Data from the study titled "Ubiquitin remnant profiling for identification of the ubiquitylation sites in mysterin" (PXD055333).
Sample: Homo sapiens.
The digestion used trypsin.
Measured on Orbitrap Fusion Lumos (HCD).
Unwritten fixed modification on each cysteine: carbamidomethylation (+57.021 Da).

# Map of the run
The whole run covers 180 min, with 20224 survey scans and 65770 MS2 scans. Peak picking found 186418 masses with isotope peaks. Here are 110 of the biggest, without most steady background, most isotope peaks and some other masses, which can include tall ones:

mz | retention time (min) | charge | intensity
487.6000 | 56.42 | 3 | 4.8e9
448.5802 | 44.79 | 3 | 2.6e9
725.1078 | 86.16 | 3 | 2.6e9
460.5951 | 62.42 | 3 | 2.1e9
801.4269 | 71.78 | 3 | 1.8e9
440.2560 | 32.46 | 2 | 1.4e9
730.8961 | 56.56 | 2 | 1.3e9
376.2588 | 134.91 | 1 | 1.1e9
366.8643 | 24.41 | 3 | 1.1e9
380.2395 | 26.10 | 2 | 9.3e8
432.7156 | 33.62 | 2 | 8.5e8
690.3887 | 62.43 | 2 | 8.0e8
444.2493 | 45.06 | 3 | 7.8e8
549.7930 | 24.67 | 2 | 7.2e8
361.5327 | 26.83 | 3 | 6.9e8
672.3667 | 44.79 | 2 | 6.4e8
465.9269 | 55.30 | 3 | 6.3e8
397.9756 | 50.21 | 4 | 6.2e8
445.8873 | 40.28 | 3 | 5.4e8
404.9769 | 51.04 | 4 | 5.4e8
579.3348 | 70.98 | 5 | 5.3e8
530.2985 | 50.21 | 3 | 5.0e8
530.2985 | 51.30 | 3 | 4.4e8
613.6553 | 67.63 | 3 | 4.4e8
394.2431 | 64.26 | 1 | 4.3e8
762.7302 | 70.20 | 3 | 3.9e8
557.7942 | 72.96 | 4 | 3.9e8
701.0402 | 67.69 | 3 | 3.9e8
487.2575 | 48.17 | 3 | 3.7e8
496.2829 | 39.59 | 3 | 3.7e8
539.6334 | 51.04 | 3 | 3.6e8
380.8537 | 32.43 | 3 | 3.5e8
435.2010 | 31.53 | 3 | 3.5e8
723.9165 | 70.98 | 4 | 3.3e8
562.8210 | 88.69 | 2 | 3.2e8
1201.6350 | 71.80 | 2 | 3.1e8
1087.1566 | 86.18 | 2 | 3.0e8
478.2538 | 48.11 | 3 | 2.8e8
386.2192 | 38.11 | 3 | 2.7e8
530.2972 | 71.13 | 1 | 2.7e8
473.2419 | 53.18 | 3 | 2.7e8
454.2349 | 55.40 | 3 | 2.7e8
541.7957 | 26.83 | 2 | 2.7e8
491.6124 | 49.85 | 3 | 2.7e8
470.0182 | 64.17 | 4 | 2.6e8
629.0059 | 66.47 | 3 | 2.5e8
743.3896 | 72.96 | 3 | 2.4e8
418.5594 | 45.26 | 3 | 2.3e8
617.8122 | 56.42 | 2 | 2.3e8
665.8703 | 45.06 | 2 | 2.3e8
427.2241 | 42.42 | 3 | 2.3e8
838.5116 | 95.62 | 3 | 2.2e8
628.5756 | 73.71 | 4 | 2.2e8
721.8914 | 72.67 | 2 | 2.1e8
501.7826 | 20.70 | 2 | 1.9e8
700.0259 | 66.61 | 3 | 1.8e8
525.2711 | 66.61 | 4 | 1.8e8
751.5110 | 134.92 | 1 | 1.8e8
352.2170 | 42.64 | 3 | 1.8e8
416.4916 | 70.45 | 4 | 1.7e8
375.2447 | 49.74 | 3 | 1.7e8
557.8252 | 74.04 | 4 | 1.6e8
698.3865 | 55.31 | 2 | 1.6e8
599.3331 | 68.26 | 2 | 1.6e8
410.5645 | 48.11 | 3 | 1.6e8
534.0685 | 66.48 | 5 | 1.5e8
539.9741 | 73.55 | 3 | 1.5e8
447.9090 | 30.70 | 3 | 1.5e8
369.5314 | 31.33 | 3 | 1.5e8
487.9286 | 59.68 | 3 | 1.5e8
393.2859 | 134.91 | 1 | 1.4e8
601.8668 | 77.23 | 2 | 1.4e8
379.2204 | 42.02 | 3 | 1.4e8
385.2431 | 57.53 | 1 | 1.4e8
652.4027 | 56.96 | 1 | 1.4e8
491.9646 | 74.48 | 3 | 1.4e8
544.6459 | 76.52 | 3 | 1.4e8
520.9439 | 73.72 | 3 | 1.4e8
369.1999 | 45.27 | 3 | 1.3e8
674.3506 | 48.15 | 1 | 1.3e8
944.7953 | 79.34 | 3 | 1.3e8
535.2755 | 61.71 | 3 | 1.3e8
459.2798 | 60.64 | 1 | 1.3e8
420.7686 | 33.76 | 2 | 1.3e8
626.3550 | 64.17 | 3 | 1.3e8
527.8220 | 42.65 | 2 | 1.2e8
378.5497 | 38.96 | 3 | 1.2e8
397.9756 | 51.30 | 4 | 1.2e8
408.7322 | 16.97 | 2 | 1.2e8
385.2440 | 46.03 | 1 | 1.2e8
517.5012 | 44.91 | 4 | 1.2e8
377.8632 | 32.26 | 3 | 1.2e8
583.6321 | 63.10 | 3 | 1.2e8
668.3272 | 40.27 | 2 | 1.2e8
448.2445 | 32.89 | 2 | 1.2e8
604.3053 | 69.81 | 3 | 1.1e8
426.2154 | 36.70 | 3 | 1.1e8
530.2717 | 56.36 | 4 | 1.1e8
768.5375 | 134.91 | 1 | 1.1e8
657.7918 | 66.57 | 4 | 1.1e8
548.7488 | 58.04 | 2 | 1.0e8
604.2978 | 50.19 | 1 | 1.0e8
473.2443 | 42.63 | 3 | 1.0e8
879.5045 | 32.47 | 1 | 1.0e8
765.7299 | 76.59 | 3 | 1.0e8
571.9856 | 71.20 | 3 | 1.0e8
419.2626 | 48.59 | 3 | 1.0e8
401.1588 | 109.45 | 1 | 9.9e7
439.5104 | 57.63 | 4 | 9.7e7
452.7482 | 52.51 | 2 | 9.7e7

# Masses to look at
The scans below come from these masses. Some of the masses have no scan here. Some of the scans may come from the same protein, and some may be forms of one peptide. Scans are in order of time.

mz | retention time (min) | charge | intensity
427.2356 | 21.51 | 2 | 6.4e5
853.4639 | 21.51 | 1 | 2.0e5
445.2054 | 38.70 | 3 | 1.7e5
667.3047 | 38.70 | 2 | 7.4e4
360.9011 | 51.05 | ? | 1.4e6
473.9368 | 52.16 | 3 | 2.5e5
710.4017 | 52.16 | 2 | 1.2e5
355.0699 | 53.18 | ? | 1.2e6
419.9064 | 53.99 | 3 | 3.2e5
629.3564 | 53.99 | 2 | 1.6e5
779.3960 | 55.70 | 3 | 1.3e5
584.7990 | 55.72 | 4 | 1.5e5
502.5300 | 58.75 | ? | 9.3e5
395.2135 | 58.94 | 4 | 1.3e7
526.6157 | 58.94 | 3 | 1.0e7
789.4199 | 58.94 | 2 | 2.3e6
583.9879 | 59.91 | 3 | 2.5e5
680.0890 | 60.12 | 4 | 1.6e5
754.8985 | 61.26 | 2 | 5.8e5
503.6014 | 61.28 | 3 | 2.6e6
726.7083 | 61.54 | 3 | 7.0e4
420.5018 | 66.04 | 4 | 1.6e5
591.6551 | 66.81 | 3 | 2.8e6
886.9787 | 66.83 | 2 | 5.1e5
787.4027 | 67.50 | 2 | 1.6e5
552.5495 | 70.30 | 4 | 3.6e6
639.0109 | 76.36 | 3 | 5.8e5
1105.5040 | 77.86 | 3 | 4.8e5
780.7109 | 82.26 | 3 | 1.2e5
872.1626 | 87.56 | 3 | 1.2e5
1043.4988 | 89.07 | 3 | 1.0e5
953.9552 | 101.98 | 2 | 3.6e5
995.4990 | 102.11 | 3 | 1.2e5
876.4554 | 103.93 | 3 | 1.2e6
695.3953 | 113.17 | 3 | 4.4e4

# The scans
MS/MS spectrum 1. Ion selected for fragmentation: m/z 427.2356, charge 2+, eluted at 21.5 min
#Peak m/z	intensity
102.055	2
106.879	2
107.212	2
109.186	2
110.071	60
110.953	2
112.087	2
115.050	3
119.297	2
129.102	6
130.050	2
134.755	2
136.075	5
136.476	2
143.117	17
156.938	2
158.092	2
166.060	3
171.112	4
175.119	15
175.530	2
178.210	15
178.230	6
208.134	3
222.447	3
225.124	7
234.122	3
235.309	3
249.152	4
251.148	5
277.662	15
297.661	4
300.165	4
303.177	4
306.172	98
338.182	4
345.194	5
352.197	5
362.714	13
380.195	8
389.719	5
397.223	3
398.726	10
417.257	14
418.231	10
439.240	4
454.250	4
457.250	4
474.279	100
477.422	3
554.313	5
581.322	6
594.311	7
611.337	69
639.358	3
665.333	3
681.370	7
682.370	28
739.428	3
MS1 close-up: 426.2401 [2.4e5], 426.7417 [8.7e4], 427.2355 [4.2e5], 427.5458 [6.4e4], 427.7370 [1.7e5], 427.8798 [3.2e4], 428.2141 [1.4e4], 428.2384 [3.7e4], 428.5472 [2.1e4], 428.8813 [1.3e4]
Call: K(gg)GPGAGPR
Reliability: 0.95
From: Coiled-coil domain-containing protein 71 (CCDC71, Q8IV32)
Interpreted peaks:
112.09 → immonium R-NH3
158.09 → y1-NH3+
175.12 → y1+
277.66 → y6++
297.66 → y7-NH3++
300.17 → b2+
306.17 → y7++
380.20 → b3-NH3+
397.22 → b3+
418.23 → parent-H2O++
454.25 → b4+
457.25 → y5+
554.31 → y6+
594.31 → y7-NH3+
611.34 → y7+

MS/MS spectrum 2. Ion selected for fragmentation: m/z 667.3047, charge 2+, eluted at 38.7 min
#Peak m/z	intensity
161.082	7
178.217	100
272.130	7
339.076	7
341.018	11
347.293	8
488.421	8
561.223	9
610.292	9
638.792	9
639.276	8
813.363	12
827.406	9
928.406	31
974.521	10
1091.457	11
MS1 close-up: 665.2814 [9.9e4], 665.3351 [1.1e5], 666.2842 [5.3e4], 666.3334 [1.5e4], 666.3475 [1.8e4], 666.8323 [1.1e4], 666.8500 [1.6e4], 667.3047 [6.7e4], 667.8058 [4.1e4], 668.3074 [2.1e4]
Call: K(gg)YDYDSSSVR
Reliability: 0.90
From: Protein Niban 2 (NIBAN2, Q96TA1)
Interpreted peaks:
813.36 → y7+
928.41 → y8+
1091.46 → y9+

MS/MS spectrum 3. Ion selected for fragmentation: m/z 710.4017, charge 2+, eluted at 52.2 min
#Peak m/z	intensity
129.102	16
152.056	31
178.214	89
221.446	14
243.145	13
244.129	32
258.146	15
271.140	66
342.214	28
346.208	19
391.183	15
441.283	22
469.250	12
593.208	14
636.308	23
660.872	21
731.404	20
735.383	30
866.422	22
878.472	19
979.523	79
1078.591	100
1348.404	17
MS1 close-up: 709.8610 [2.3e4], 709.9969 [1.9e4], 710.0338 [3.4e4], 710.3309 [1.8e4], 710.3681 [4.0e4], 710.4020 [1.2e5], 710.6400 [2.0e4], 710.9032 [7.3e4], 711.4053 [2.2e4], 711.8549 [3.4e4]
Call: VK(gg)VTFNSALAQK
Reliability: 0.99
From: Integral membrane protein 2B (ITM2B, Q9Y287)
Interpreted peaks:
129.10 → y1-H2O+
258.15 → y2-NH3+
342.21 → b2+
346.21 → y3+
441.28 → b3+
660.87 → y11++
731.40 → y7+
878.47 → y8+
979.52 → y9+
1078.59 → y10+

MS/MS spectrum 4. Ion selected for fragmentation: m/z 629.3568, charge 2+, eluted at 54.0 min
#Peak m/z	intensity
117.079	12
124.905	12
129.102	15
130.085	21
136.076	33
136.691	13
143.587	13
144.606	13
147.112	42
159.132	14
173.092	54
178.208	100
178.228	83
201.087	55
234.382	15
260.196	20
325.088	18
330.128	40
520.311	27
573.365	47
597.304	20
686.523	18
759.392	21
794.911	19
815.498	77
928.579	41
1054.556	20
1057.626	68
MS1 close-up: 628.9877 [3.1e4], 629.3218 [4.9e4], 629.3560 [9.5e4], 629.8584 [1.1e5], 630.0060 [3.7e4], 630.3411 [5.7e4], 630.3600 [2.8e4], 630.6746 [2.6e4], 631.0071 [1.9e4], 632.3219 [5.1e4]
Call: AEELK(gg)AELLK
Reliability: 0.99
From: STAM-binding protein (STAMBP, O95630)
Interpreted peaks:
129.10 → y1-H2O+
130.09 → y1-NH3+
147.11 → y1+
173.09 → a2+
201.09 → b2+
260.20 → y2+
330.13 → b3+
520.31 → y8-H2O++
573.37 → y5+
815.50 → y6+
928.58 → y7+
1057.63 → y8+

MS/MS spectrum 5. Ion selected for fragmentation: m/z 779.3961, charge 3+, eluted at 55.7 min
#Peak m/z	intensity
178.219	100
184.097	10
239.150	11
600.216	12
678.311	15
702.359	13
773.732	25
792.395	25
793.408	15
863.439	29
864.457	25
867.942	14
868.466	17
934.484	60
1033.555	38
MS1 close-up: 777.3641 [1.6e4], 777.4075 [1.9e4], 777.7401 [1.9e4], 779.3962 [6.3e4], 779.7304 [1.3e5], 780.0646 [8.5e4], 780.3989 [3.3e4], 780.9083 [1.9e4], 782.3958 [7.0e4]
Call: QKDTEPTNFK(gg)VAAGTLDASTK
Reliability: 0.85
Other contenders: QK(gg)DTEPTNFKVAAGTLDASTK (0.05)
The fragments leave the site open.
From: Condensin complex subunit 2 (NCAPH, Q15003)
Interpreted peaks under the best match:
239.15 → b2-H2O+
773.73 → parent-NH3+++
792.40 → y8+
863.44 → y9+
867.94 → y16++
934.48 → y10+
1033.56 → y11+

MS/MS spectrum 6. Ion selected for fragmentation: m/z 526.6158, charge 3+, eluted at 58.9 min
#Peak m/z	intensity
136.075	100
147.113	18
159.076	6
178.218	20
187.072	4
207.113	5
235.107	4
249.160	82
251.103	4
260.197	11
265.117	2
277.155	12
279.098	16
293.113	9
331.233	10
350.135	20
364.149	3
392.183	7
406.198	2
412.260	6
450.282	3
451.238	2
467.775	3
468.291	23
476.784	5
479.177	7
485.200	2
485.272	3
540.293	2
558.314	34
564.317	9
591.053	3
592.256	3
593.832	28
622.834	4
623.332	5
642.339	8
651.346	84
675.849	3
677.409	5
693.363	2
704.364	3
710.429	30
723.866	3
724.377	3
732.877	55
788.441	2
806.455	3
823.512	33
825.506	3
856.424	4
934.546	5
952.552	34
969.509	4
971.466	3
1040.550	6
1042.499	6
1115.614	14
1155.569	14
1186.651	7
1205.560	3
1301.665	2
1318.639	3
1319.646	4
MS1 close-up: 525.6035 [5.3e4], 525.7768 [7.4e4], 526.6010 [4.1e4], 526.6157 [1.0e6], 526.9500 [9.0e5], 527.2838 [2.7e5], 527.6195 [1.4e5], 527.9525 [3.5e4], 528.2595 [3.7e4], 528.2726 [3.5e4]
Call: LYDAYELK(gg)HALK
Reliability: 0.99
From: Annexin A5 (ANXA5, P08758)
Interpreted peaks:
136.08 → immonium Y
147.11 → y1+
159.08 → internal-DA-CO
187.07 → internal-DA
207.11 → internal-AY-CO
235.11 → internal-AY
249.16 → a2+
251.10 → internal-YD-CO
260.20 → y2+
265.12 → internal-YE-CO
277.16 → b2+
279.10 → internal-YD
293.11 → internal-YE
331.23 → y3+
350.14 → internal-YDA
364.15 → internal-AYE
392.18 → b3+
406.20 → internal-YEL
412.26 → y6++
450.28 → y4-H2O+
451.24 → internal-K(gg)HA
467.78 → y7-H2O++
468.29 → y4+
476.78 → y7++
479.18 → internal-DAYE
485.27 → internal-ELK(gg)
558.31 → y8++
593.83 → y9++
642.34 → y10-H2O++
651.35 → y10++
710.43 → y5+
723.87 → y11-H2O++
732.88 → y11++
823.51 → y6+
934.55 → y7-H2O+
952.55 → y7+
1115.61 → y8+
1186.65 → y9+
1318.64 → b10+
1319.65 → b10+ isotope

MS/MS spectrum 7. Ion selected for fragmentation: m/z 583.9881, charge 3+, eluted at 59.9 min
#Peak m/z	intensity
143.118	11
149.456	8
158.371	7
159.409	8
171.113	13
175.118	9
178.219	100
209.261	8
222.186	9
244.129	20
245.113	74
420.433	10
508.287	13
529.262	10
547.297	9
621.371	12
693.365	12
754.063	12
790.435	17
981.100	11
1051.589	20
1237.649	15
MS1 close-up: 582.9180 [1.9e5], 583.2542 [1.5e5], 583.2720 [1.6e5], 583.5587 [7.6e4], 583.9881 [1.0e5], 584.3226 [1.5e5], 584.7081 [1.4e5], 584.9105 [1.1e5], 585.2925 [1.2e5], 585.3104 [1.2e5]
Call: VAAGTLDASTK(gg)IYAVR
Reliability: 0.90
From: Condensin complex subunit 2 (NCAPH, Q15003)
Interpreted peaks:
143.12 → a2+
171.11 → b2+
175.12 → y1+
508.29 → y4+
621.37 → y5+
1051.59 → y8+
1237.65 → y10+

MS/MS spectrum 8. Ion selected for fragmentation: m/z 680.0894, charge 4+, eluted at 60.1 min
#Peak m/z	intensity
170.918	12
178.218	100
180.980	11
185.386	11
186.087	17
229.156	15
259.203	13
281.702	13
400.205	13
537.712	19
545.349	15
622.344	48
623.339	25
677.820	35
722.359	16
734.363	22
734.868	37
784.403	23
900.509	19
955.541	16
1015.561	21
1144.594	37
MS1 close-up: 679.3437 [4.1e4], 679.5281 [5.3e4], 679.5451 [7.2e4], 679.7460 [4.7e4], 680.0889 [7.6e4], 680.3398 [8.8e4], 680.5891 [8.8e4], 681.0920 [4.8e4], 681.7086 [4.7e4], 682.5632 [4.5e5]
Call: QHLQQSIANMVLSCDK(gg)QPHNVR
Reliability: 0.60
From: SUMO-interacting motif-containing protein 1 (SIMC1, Q8NDZ2), if the peptide is right
Interpreted peaks:
622.34 → y5+
677.82 → y10++
722.36 → b6+
734.36 → y11++
734.87 → y11++ isotope

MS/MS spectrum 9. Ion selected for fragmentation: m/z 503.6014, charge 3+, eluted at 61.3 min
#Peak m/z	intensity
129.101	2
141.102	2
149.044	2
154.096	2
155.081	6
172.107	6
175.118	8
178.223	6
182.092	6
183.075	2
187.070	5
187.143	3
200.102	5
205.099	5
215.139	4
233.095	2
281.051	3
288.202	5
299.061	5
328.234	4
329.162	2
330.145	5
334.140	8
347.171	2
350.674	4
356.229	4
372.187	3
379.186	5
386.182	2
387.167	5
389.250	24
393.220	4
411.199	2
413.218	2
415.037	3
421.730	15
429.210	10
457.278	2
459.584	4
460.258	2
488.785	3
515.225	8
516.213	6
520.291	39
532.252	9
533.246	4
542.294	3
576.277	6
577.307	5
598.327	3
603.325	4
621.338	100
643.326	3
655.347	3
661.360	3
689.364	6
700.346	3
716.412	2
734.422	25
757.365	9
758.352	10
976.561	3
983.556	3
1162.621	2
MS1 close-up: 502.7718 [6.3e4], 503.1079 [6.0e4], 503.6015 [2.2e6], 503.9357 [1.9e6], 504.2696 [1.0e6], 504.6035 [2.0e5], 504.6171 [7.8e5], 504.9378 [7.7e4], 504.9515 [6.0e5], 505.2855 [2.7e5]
Call: QAFGEK(gg)ITMTIR
Reliability: 0.99
From: Syntenin-1 (SDCBP, O00560)
Interpreted peaks:
172.11 → a2+
175.12 → y1+
182.09 → b2-H2O+
183.08 → b2-NH3+
187.07 → internal-GE
187.14 → internal-IT-CO
200.10 → b2+
205.10 → internal-FG
215.14 → internal-IT
233.10 → internal-TM
288.20 → y2+
328.23 → internal-K(gg)I-CO
329.16 → b3-H2O+
330.15 → b3-NH3+
334.14 → internal-FGE
347.17 → b3+
356.23 → internal-K(gg)I
372.19 → internal-EK(gg)
379.19 → b6-H2O++
386.18 → b4-H2O+
387.17 → b4-NH3+
389.25 → y3+
411.20 → internal-GEK(gg)-H2O
429.21 → internal-GEK(gg)
457.28 → internal-K(gg)IT
488.79 → y7++
515.23 → b5-H2O+
516.21 → b5-NH3+
520.29 → y4+
542.29 → internal-GEK(gg)I
576.28 → internal-FGEK(gg)
603.33 → y5-H2O+
621.34 → y5+
655.35 → y10++
716.41 → y6-H2O+
734.42 → y6+
757.37 → b6-H2O+
758.35 → b6-NH3+
976.56 → y7+
1162.62 → y9+

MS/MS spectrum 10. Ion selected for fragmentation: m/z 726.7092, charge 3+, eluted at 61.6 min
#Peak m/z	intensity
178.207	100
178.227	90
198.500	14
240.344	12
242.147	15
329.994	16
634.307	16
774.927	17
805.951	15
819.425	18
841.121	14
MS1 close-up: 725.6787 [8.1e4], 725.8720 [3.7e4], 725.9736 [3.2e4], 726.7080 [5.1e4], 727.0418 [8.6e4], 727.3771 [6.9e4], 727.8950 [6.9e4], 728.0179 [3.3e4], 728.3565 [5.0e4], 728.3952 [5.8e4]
Call: IQQLHPANAK(gg)TVEWDWK
Reliability: 0.55
From: SUMO-interacting motif-containing protein 1 (SIMC1, Q8NDZ2), if the peptide is right
Interpreted peaks:
242.15 → b2+
634.31 → y4+

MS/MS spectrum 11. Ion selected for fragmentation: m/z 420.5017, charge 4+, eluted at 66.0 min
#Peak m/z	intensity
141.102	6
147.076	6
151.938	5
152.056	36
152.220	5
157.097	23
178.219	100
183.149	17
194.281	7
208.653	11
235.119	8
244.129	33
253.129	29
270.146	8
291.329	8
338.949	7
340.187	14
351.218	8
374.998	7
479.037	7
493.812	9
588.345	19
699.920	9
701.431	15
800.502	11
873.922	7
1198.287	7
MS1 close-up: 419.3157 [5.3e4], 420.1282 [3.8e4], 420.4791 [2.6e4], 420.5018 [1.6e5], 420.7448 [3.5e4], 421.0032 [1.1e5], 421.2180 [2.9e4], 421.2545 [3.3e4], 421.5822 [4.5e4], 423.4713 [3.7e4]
Call: SPPLEIK(gg)VLGDIKR
Reliability: 0.90
From: Sphingomyelin synthase-related protein 1 (SAMD8, Q96LT4)
Interpreted peaks:
157.10 → a2+
208.65 → y3++
340.19 → internal-PLE
351.22 → y6++
588.35 → y5+
701.43 → y6+
800.50 → y7+

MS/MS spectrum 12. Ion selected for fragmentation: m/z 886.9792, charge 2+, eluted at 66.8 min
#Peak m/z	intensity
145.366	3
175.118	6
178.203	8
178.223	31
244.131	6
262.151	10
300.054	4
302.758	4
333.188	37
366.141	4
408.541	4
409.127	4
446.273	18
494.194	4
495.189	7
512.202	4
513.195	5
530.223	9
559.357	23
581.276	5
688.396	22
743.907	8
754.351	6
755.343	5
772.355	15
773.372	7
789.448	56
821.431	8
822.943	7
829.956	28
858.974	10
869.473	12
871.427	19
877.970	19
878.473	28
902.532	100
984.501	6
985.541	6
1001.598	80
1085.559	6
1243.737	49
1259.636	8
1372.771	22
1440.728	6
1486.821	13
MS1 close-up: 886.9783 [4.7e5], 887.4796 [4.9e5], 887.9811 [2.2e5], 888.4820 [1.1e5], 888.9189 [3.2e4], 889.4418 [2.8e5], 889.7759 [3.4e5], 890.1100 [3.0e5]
Call: GAGTNEK(gg)VLTEIIASR
Reliability: 0.99
From: Annexin A5 (ANXA5, P08758)
Interpreted peaks:
175.12 → y1+
262.15 → y2+
333.19 → y3+
446.27 → y4+
512.20 → b6-H2O+
513.20 → b6-NH3+
530.22 → b6+
559.36 → y5+
688.40 → y6+
743.91 → y12++
754.35 → b7-H2O+
755.34 → b7-NH3+
772.36 → b7+
789.45 → y7+
822.94 → y14++
871.43 → b8+
877.97 → parent-H2O++
878.47 → parent-NH3++
902.53 → y8+
984.50 → b9+
1001.60 → y9+
1085.56 → b10+
1243.74 → y10+
1372.77 → y11+
1486.82 → y12+

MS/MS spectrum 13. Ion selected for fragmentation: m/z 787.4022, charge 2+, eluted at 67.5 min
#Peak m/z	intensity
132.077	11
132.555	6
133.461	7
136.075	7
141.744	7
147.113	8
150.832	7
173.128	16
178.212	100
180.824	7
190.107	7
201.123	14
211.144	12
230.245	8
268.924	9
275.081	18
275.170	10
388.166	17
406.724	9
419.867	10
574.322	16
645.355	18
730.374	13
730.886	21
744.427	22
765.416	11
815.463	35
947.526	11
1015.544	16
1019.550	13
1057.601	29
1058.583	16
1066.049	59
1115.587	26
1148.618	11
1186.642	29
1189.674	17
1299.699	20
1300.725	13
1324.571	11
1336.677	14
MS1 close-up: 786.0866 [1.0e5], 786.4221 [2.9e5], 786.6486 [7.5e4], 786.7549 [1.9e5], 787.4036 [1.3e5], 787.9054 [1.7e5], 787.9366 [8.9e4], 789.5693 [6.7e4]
Call: NCLEK(gg)AVAALDGAK
Reliability: 0.99
From: Cystathionine gamma-lyase (CTH, P32929)
Interpreted peaks:
147.11 → y1+
201.12 → y2-NH3+
275.08 → b2+
275.17 → y3+
388.17 → b3+
574.32 → y6+
645.36 → y7+
730.37 → y13++
744.43 → y8+
815.46 → y9+
1057.60 → y10+
1186.64 → y11+

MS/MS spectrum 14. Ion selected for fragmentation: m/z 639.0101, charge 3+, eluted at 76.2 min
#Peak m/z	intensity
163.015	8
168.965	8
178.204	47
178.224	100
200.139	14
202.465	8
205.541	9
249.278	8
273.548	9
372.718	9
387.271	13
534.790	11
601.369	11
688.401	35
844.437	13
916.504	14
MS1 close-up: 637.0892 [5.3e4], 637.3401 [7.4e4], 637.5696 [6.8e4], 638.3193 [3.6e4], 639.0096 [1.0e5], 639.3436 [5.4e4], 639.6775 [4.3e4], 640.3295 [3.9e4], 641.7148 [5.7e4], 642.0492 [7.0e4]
Call: NLK(gg)LEGTEDLSDVLVR
Reliability: 0.90
From: Condensin complex subunit 2 (NCAPH, Q15003)
Interpreted peaks:
200.14 → a2+
387.27 → y3+
601.37 → y5+
688.40 → y6+
844.44 → y14++
916.50 → y8+

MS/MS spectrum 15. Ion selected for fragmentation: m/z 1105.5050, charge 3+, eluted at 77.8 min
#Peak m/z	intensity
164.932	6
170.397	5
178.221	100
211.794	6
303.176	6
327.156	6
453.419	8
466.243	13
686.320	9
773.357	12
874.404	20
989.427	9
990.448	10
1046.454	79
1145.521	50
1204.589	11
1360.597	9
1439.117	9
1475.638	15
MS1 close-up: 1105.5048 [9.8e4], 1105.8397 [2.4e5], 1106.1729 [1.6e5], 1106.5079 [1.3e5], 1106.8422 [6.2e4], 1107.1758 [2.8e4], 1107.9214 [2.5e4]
Call: AIK(gg)QVYEEEYGSSLEDDVVGDTSGYYQR
Reliability: 0.90
From: Annexin A5 (ANXA5, P08758)
Interpreted peaks:
303.18 → y2+
466.24 → y3+
686.32 → y5+
773.36 → y6+
874.40 → y7+
989.43 → y8+
1046.45 → y9+
1145.52 → y10+
1204.59 → b9+

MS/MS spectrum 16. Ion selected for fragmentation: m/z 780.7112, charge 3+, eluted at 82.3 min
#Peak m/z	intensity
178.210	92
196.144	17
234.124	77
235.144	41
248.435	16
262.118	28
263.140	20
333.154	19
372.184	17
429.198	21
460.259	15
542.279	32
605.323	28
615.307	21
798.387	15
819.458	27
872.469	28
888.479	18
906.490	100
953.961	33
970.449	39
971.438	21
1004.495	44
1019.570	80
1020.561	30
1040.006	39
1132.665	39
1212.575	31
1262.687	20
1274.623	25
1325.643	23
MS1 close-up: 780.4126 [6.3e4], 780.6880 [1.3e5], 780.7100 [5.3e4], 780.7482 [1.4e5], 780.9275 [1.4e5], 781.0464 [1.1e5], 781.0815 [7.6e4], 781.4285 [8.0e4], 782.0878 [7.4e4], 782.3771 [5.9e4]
Call: NFATSLYSMIK(gg)GDTSGDYKK
Reliability: 0.90
From: Annexin A5 (ANXA5, P08758)
Interpreted peaks:
234.12 → a2+
262.12 → b2+
333.15 → b3+
798.39 → y7+
953.96 → y16++
970.45 → y9+
1004.50 → y17++
1040.01 → y18++
1212.58 → y10+
1325.64 → y11+

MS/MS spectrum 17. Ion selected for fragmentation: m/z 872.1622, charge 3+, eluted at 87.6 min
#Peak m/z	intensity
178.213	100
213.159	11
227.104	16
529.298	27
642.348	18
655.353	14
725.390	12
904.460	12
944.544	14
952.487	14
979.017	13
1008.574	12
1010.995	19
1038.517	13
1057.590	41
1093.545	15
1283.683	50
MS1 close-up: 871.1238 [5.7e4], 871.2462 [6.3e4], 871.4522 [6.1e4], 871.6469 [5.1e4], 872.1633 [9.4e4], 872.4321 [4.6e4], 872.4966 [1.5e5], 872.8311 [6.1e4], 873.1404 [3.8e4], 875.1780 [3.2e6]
Call: VIAPTNAEVLPILPEPESLELK(gg)K
Reliability: 0.55
Other contenders: VIAPTNAEVLPILPEPESLELKK(gg) (0.05)
The fragments leave the site open.
From: MAP kinase-activating death domain protein (MADD, Q8WXG6), if the peptide is right
Interpreted peaks under the best match:
213.16 → b2+
529.30 → y8++
642.35 → y10++
1008.57 → b10+
1057.59 → y8+
1283.68 → y10+

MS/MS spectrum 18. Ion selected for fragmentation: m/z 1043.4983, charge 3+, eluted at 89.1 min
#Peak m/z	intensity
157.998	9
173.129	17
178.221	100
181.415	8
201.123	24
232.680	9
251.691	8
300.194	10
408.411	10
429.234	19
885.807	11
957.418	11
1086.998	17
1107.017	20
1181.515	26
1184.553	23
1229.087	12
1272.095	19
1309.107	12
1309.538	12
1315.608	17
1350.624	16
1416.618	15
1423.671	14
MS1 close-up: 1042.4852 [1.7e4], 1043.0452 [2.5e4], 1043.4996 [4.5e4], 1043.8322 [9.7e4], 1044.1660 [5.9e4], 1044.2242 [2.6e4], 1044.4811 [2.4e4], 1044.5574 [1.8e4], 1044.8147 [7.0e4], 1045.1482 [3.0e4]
Call: SLVEASSSGVSVLSLCEK(gg)GDAMIMEETGK
Reliability: 0.60
From: Proliferation-associated protein 2G4 (PA2G4, Q9UQ80), if the peptide is right
Interpreted peaks:
173.13 → a2+
201.12 → b2+
300.19 → b3+
429.23 → b4+
1181.52 → y11+
1184.55 → y21++
1350.62 → y25++
1423.67 → y12+

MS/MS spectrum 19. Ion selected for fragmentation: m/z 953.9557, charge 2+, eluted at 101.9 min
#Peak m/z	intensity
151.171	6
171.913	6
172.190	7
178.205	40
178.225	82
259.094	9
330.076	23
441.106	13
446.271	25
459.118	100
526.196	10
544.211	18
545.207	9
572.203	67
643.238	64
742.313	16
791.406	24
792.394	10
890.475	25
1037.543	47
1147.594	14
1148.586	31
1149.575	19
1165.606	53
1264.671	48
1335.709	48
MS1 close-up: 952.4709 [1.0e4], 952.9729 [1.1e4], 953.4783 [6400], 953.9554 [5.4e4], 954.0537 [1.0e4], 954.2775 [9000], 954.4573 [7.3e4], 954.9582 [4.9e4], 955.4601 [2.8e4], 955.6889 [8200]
Call: no reliable match

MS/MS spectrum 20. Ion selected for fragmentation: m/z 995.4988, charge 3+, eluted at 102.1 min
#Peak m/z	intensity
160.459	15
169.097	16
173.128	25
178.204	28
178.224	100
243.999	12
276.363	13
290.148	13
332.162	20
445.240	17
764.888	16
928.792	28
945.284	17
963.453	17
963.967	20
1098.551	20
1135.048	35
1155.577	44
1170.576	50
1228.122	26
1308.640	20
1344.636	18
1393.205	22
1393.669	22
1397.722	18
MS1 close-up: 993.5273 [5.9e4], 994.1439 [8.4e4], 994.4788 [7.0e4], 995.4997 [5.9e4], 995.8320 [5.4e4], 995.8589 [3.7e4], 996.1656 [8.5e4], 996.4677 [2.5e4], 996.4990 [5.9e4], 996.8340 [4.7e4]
Call: SIPAYLAETLYYAMK(gg)GAGTDDHTLIR
Reliability: 0.90
From: Annexin A5 (ANXA5, P08758)
Interpreted peaks:
173.13 → a2+
332.16 → internal-PAY
764.89 → y13++
928.79 → y24+++
963.45 → y16++
1098.55 → y10+
1135.05 → y19++
1155.58 → y11+
1170.58 → y20++
1308.64 → y22++
1397.72 → y12+

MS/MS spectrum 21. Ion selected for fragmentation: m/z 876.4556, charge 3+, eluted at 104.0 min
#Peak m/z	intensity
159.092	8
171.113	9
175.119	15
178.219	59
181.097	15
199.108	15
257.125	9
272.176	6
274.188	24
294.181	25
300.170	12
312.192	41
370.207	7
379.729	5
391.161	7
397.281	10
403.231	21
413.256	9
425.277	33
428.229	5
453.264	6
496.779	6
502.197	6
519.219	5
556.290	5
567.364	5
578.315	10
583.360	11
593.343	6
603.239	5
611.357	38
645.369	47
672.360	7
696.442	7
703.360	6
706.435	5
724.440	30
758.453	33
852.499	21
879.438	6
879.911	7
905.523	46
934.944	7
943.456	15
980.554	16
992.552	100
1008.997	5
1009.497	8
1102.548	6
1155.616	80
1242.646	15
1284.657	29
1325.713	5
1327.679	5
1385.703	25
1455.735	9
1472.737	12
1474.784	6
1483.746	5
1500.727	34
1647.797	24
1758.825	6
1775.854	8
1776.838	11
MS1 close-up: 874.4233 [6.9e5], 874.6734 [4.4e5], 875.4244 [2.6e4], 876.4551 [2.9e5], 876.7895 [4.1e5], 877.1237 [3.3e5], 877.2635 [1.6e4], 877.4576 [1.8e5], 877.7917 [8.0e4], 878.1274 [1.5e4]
Call: VLCLWRRNGSETQLNKFYTK(gg)
Reliability: 0.50
Other contenders: VLCLWRRNGSETQLNK(gg)FYTK (0.10)
The fragments leave the site open.
From: MAP kinase-activating death domain protein (MADD, Q8WXG6), if the peptide is right
Interpreted peaks under the best match:
159.09 → immonium W
578.32 → b9++
1155.62 → b9+
1242.65 → b10+
1385.70 → y10+
1472.74 → b12+

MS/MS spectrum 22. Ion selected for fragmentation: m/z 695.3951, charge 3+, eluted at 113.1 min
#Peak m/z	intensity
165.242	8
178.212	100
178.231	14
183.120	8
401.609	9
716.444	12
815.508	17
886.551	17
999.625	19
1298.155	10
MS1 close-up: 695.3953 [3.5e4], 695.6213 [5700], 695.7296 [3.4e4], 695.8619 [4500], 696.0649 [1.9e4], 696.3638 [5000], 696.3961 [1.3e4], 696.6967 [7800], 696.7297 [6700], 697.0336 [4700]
Call: ETSGNLEQLLLAVVK(gg)SIR
Reliability: 0.60
From: Annexin A5 (ANXA5, P08758), if the peptide is right
Interpreted peaks:
716.44 → y5+
815.51 → y6+
886.55 → y7+
999.63 → y8+

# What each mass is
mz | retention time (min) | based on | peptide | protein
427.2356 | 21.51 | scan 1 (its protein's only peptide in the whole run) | K(gg)GPGAGPR | CCDC71 (rests on one peptide)
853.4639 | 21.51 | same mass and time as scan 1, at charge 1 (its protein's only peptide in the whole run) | K(gg)GPGAGPR | CCDC71 (rests on one peptide)
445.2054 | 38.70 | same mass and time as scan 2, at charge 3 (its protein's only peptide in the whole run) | K(gg)YDYDSSSVR | NIBAN2 (rests on one peptide)
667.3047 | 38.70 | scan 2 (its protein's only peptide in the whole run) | K(gg)YDYDSSSVR | NIBAN2 (rests on one peptide)
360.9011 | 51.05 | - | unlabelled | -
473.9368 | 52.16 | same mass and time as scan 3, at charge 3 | VK(gg)VTFNSALAQK | ITM2B
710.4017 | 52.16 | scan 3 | VK(gg)VTFNSALAQK | ITM2B
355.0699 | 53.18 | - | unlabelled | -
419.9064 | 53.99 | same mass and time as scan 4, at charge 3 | AEELK(gg)AELLK | STAMBP
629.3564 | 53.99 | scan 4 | AEELK(gg)AELLK | STAMBP
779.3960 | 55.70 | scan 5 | QKDTEPTNFK(gg)VAAGTLDASTK (site uncertain) | NCAPH
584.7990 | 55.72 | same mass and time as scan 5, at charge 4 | QKDTEPTNFK(gg)VAAGTLDASTK (site uncertain) | NCAPH
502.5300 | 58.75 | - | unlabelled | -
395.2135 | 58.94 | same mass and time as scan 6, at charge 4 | LYDAYELK(gg)HALK | ANXA5
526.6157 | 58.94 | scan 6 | LYDAYELK(gg)HALK | ANXA5
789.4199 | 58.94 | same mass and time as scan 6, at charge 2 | LYDAYELK(gg)HALK | ANXA5
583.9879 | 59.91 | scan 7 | VAAGTLDASTK(gg)IYAVR | NCAPH
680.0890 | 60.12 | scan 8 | QHLQQSIANMVLSCDK(gg)QPHNVR (uncertain) | SIMC1, if the peptide is right
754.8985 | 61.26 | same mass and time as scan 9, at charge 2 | QAFGEK(gg)ITMTIR | SDCBP
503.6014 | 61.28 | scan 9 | QAFGEK(gg)ITMTIR | SDCBP
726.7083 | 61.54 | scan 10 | IQQLHPANAK(gg)TVEWDWK (uncertain) | SIMC1, if the peptide is right
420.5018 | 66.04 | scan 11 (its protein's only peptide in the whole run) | SPPLEIK(gg)VLGDIKR | SAMD8 (rests on one peptide)
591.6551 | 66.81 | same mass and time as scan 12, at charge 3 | GAGTNEK(gg)VLTEIIASR | ANXA5
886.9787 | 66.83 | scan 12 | GAGTNEK(gg)VLTEIIASR | ANXA5
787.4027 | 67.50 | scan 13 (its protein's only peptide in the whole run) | NCLEK(gg)AVAALDGAK | CTH (rests on one peptide)
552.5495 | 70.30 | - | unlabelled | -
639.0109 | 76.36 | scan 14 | NLK(gg)LEGTEDLSDVLVR | NCAPH
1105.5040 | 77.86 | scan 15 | AIK(gg)QVYEEEYGSSLEDDVVGDTSGYYQR | ANXA5
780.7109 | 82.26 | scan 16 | NFATSLYSMIK(gg)GDTSGDYKK | ANXA5
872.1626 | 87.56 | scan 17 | VIAPTNAEVLPILPEPESLELK(gg)K (uncertain) | MADD, if the peptide is right
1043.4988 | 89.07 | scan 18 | SLVEASSSGVSVLSLCEK(gg)GDAMIMEETGK (uncertain) | PA2G4, if the peptide is right
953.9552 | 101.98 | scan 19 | unlabelled | -
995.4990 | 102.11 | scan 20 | SIPAYLAETLYYAMK(gg)GAGTDDHTLIR | ANXA5
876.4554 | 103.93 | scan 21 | VLCLWRRNGSETQLNKFYTK(gg) (uncertain) | MADD, if the peptide is right
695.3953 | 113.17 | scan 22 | ETSGNLEQLLLAVVK(gg)SIR (uncertain) | ANXA5, if the peptide is right

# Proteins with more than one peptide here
- Scans 5, 7 and 14: 3 peptides of Condensin complex subunit 2 (NCAPH, Q15003). These scans cover residues 143-168 and 723-738 of its 741 residues.
- Scans 6, 12, 15, 16 and 20: 5 peptides of Annexin A5 (ANXA5, P08758). These scans cover residues 90-117, 124-151, 246-271 and 291-310 of its 320 residues. Scan 22 may belong here too.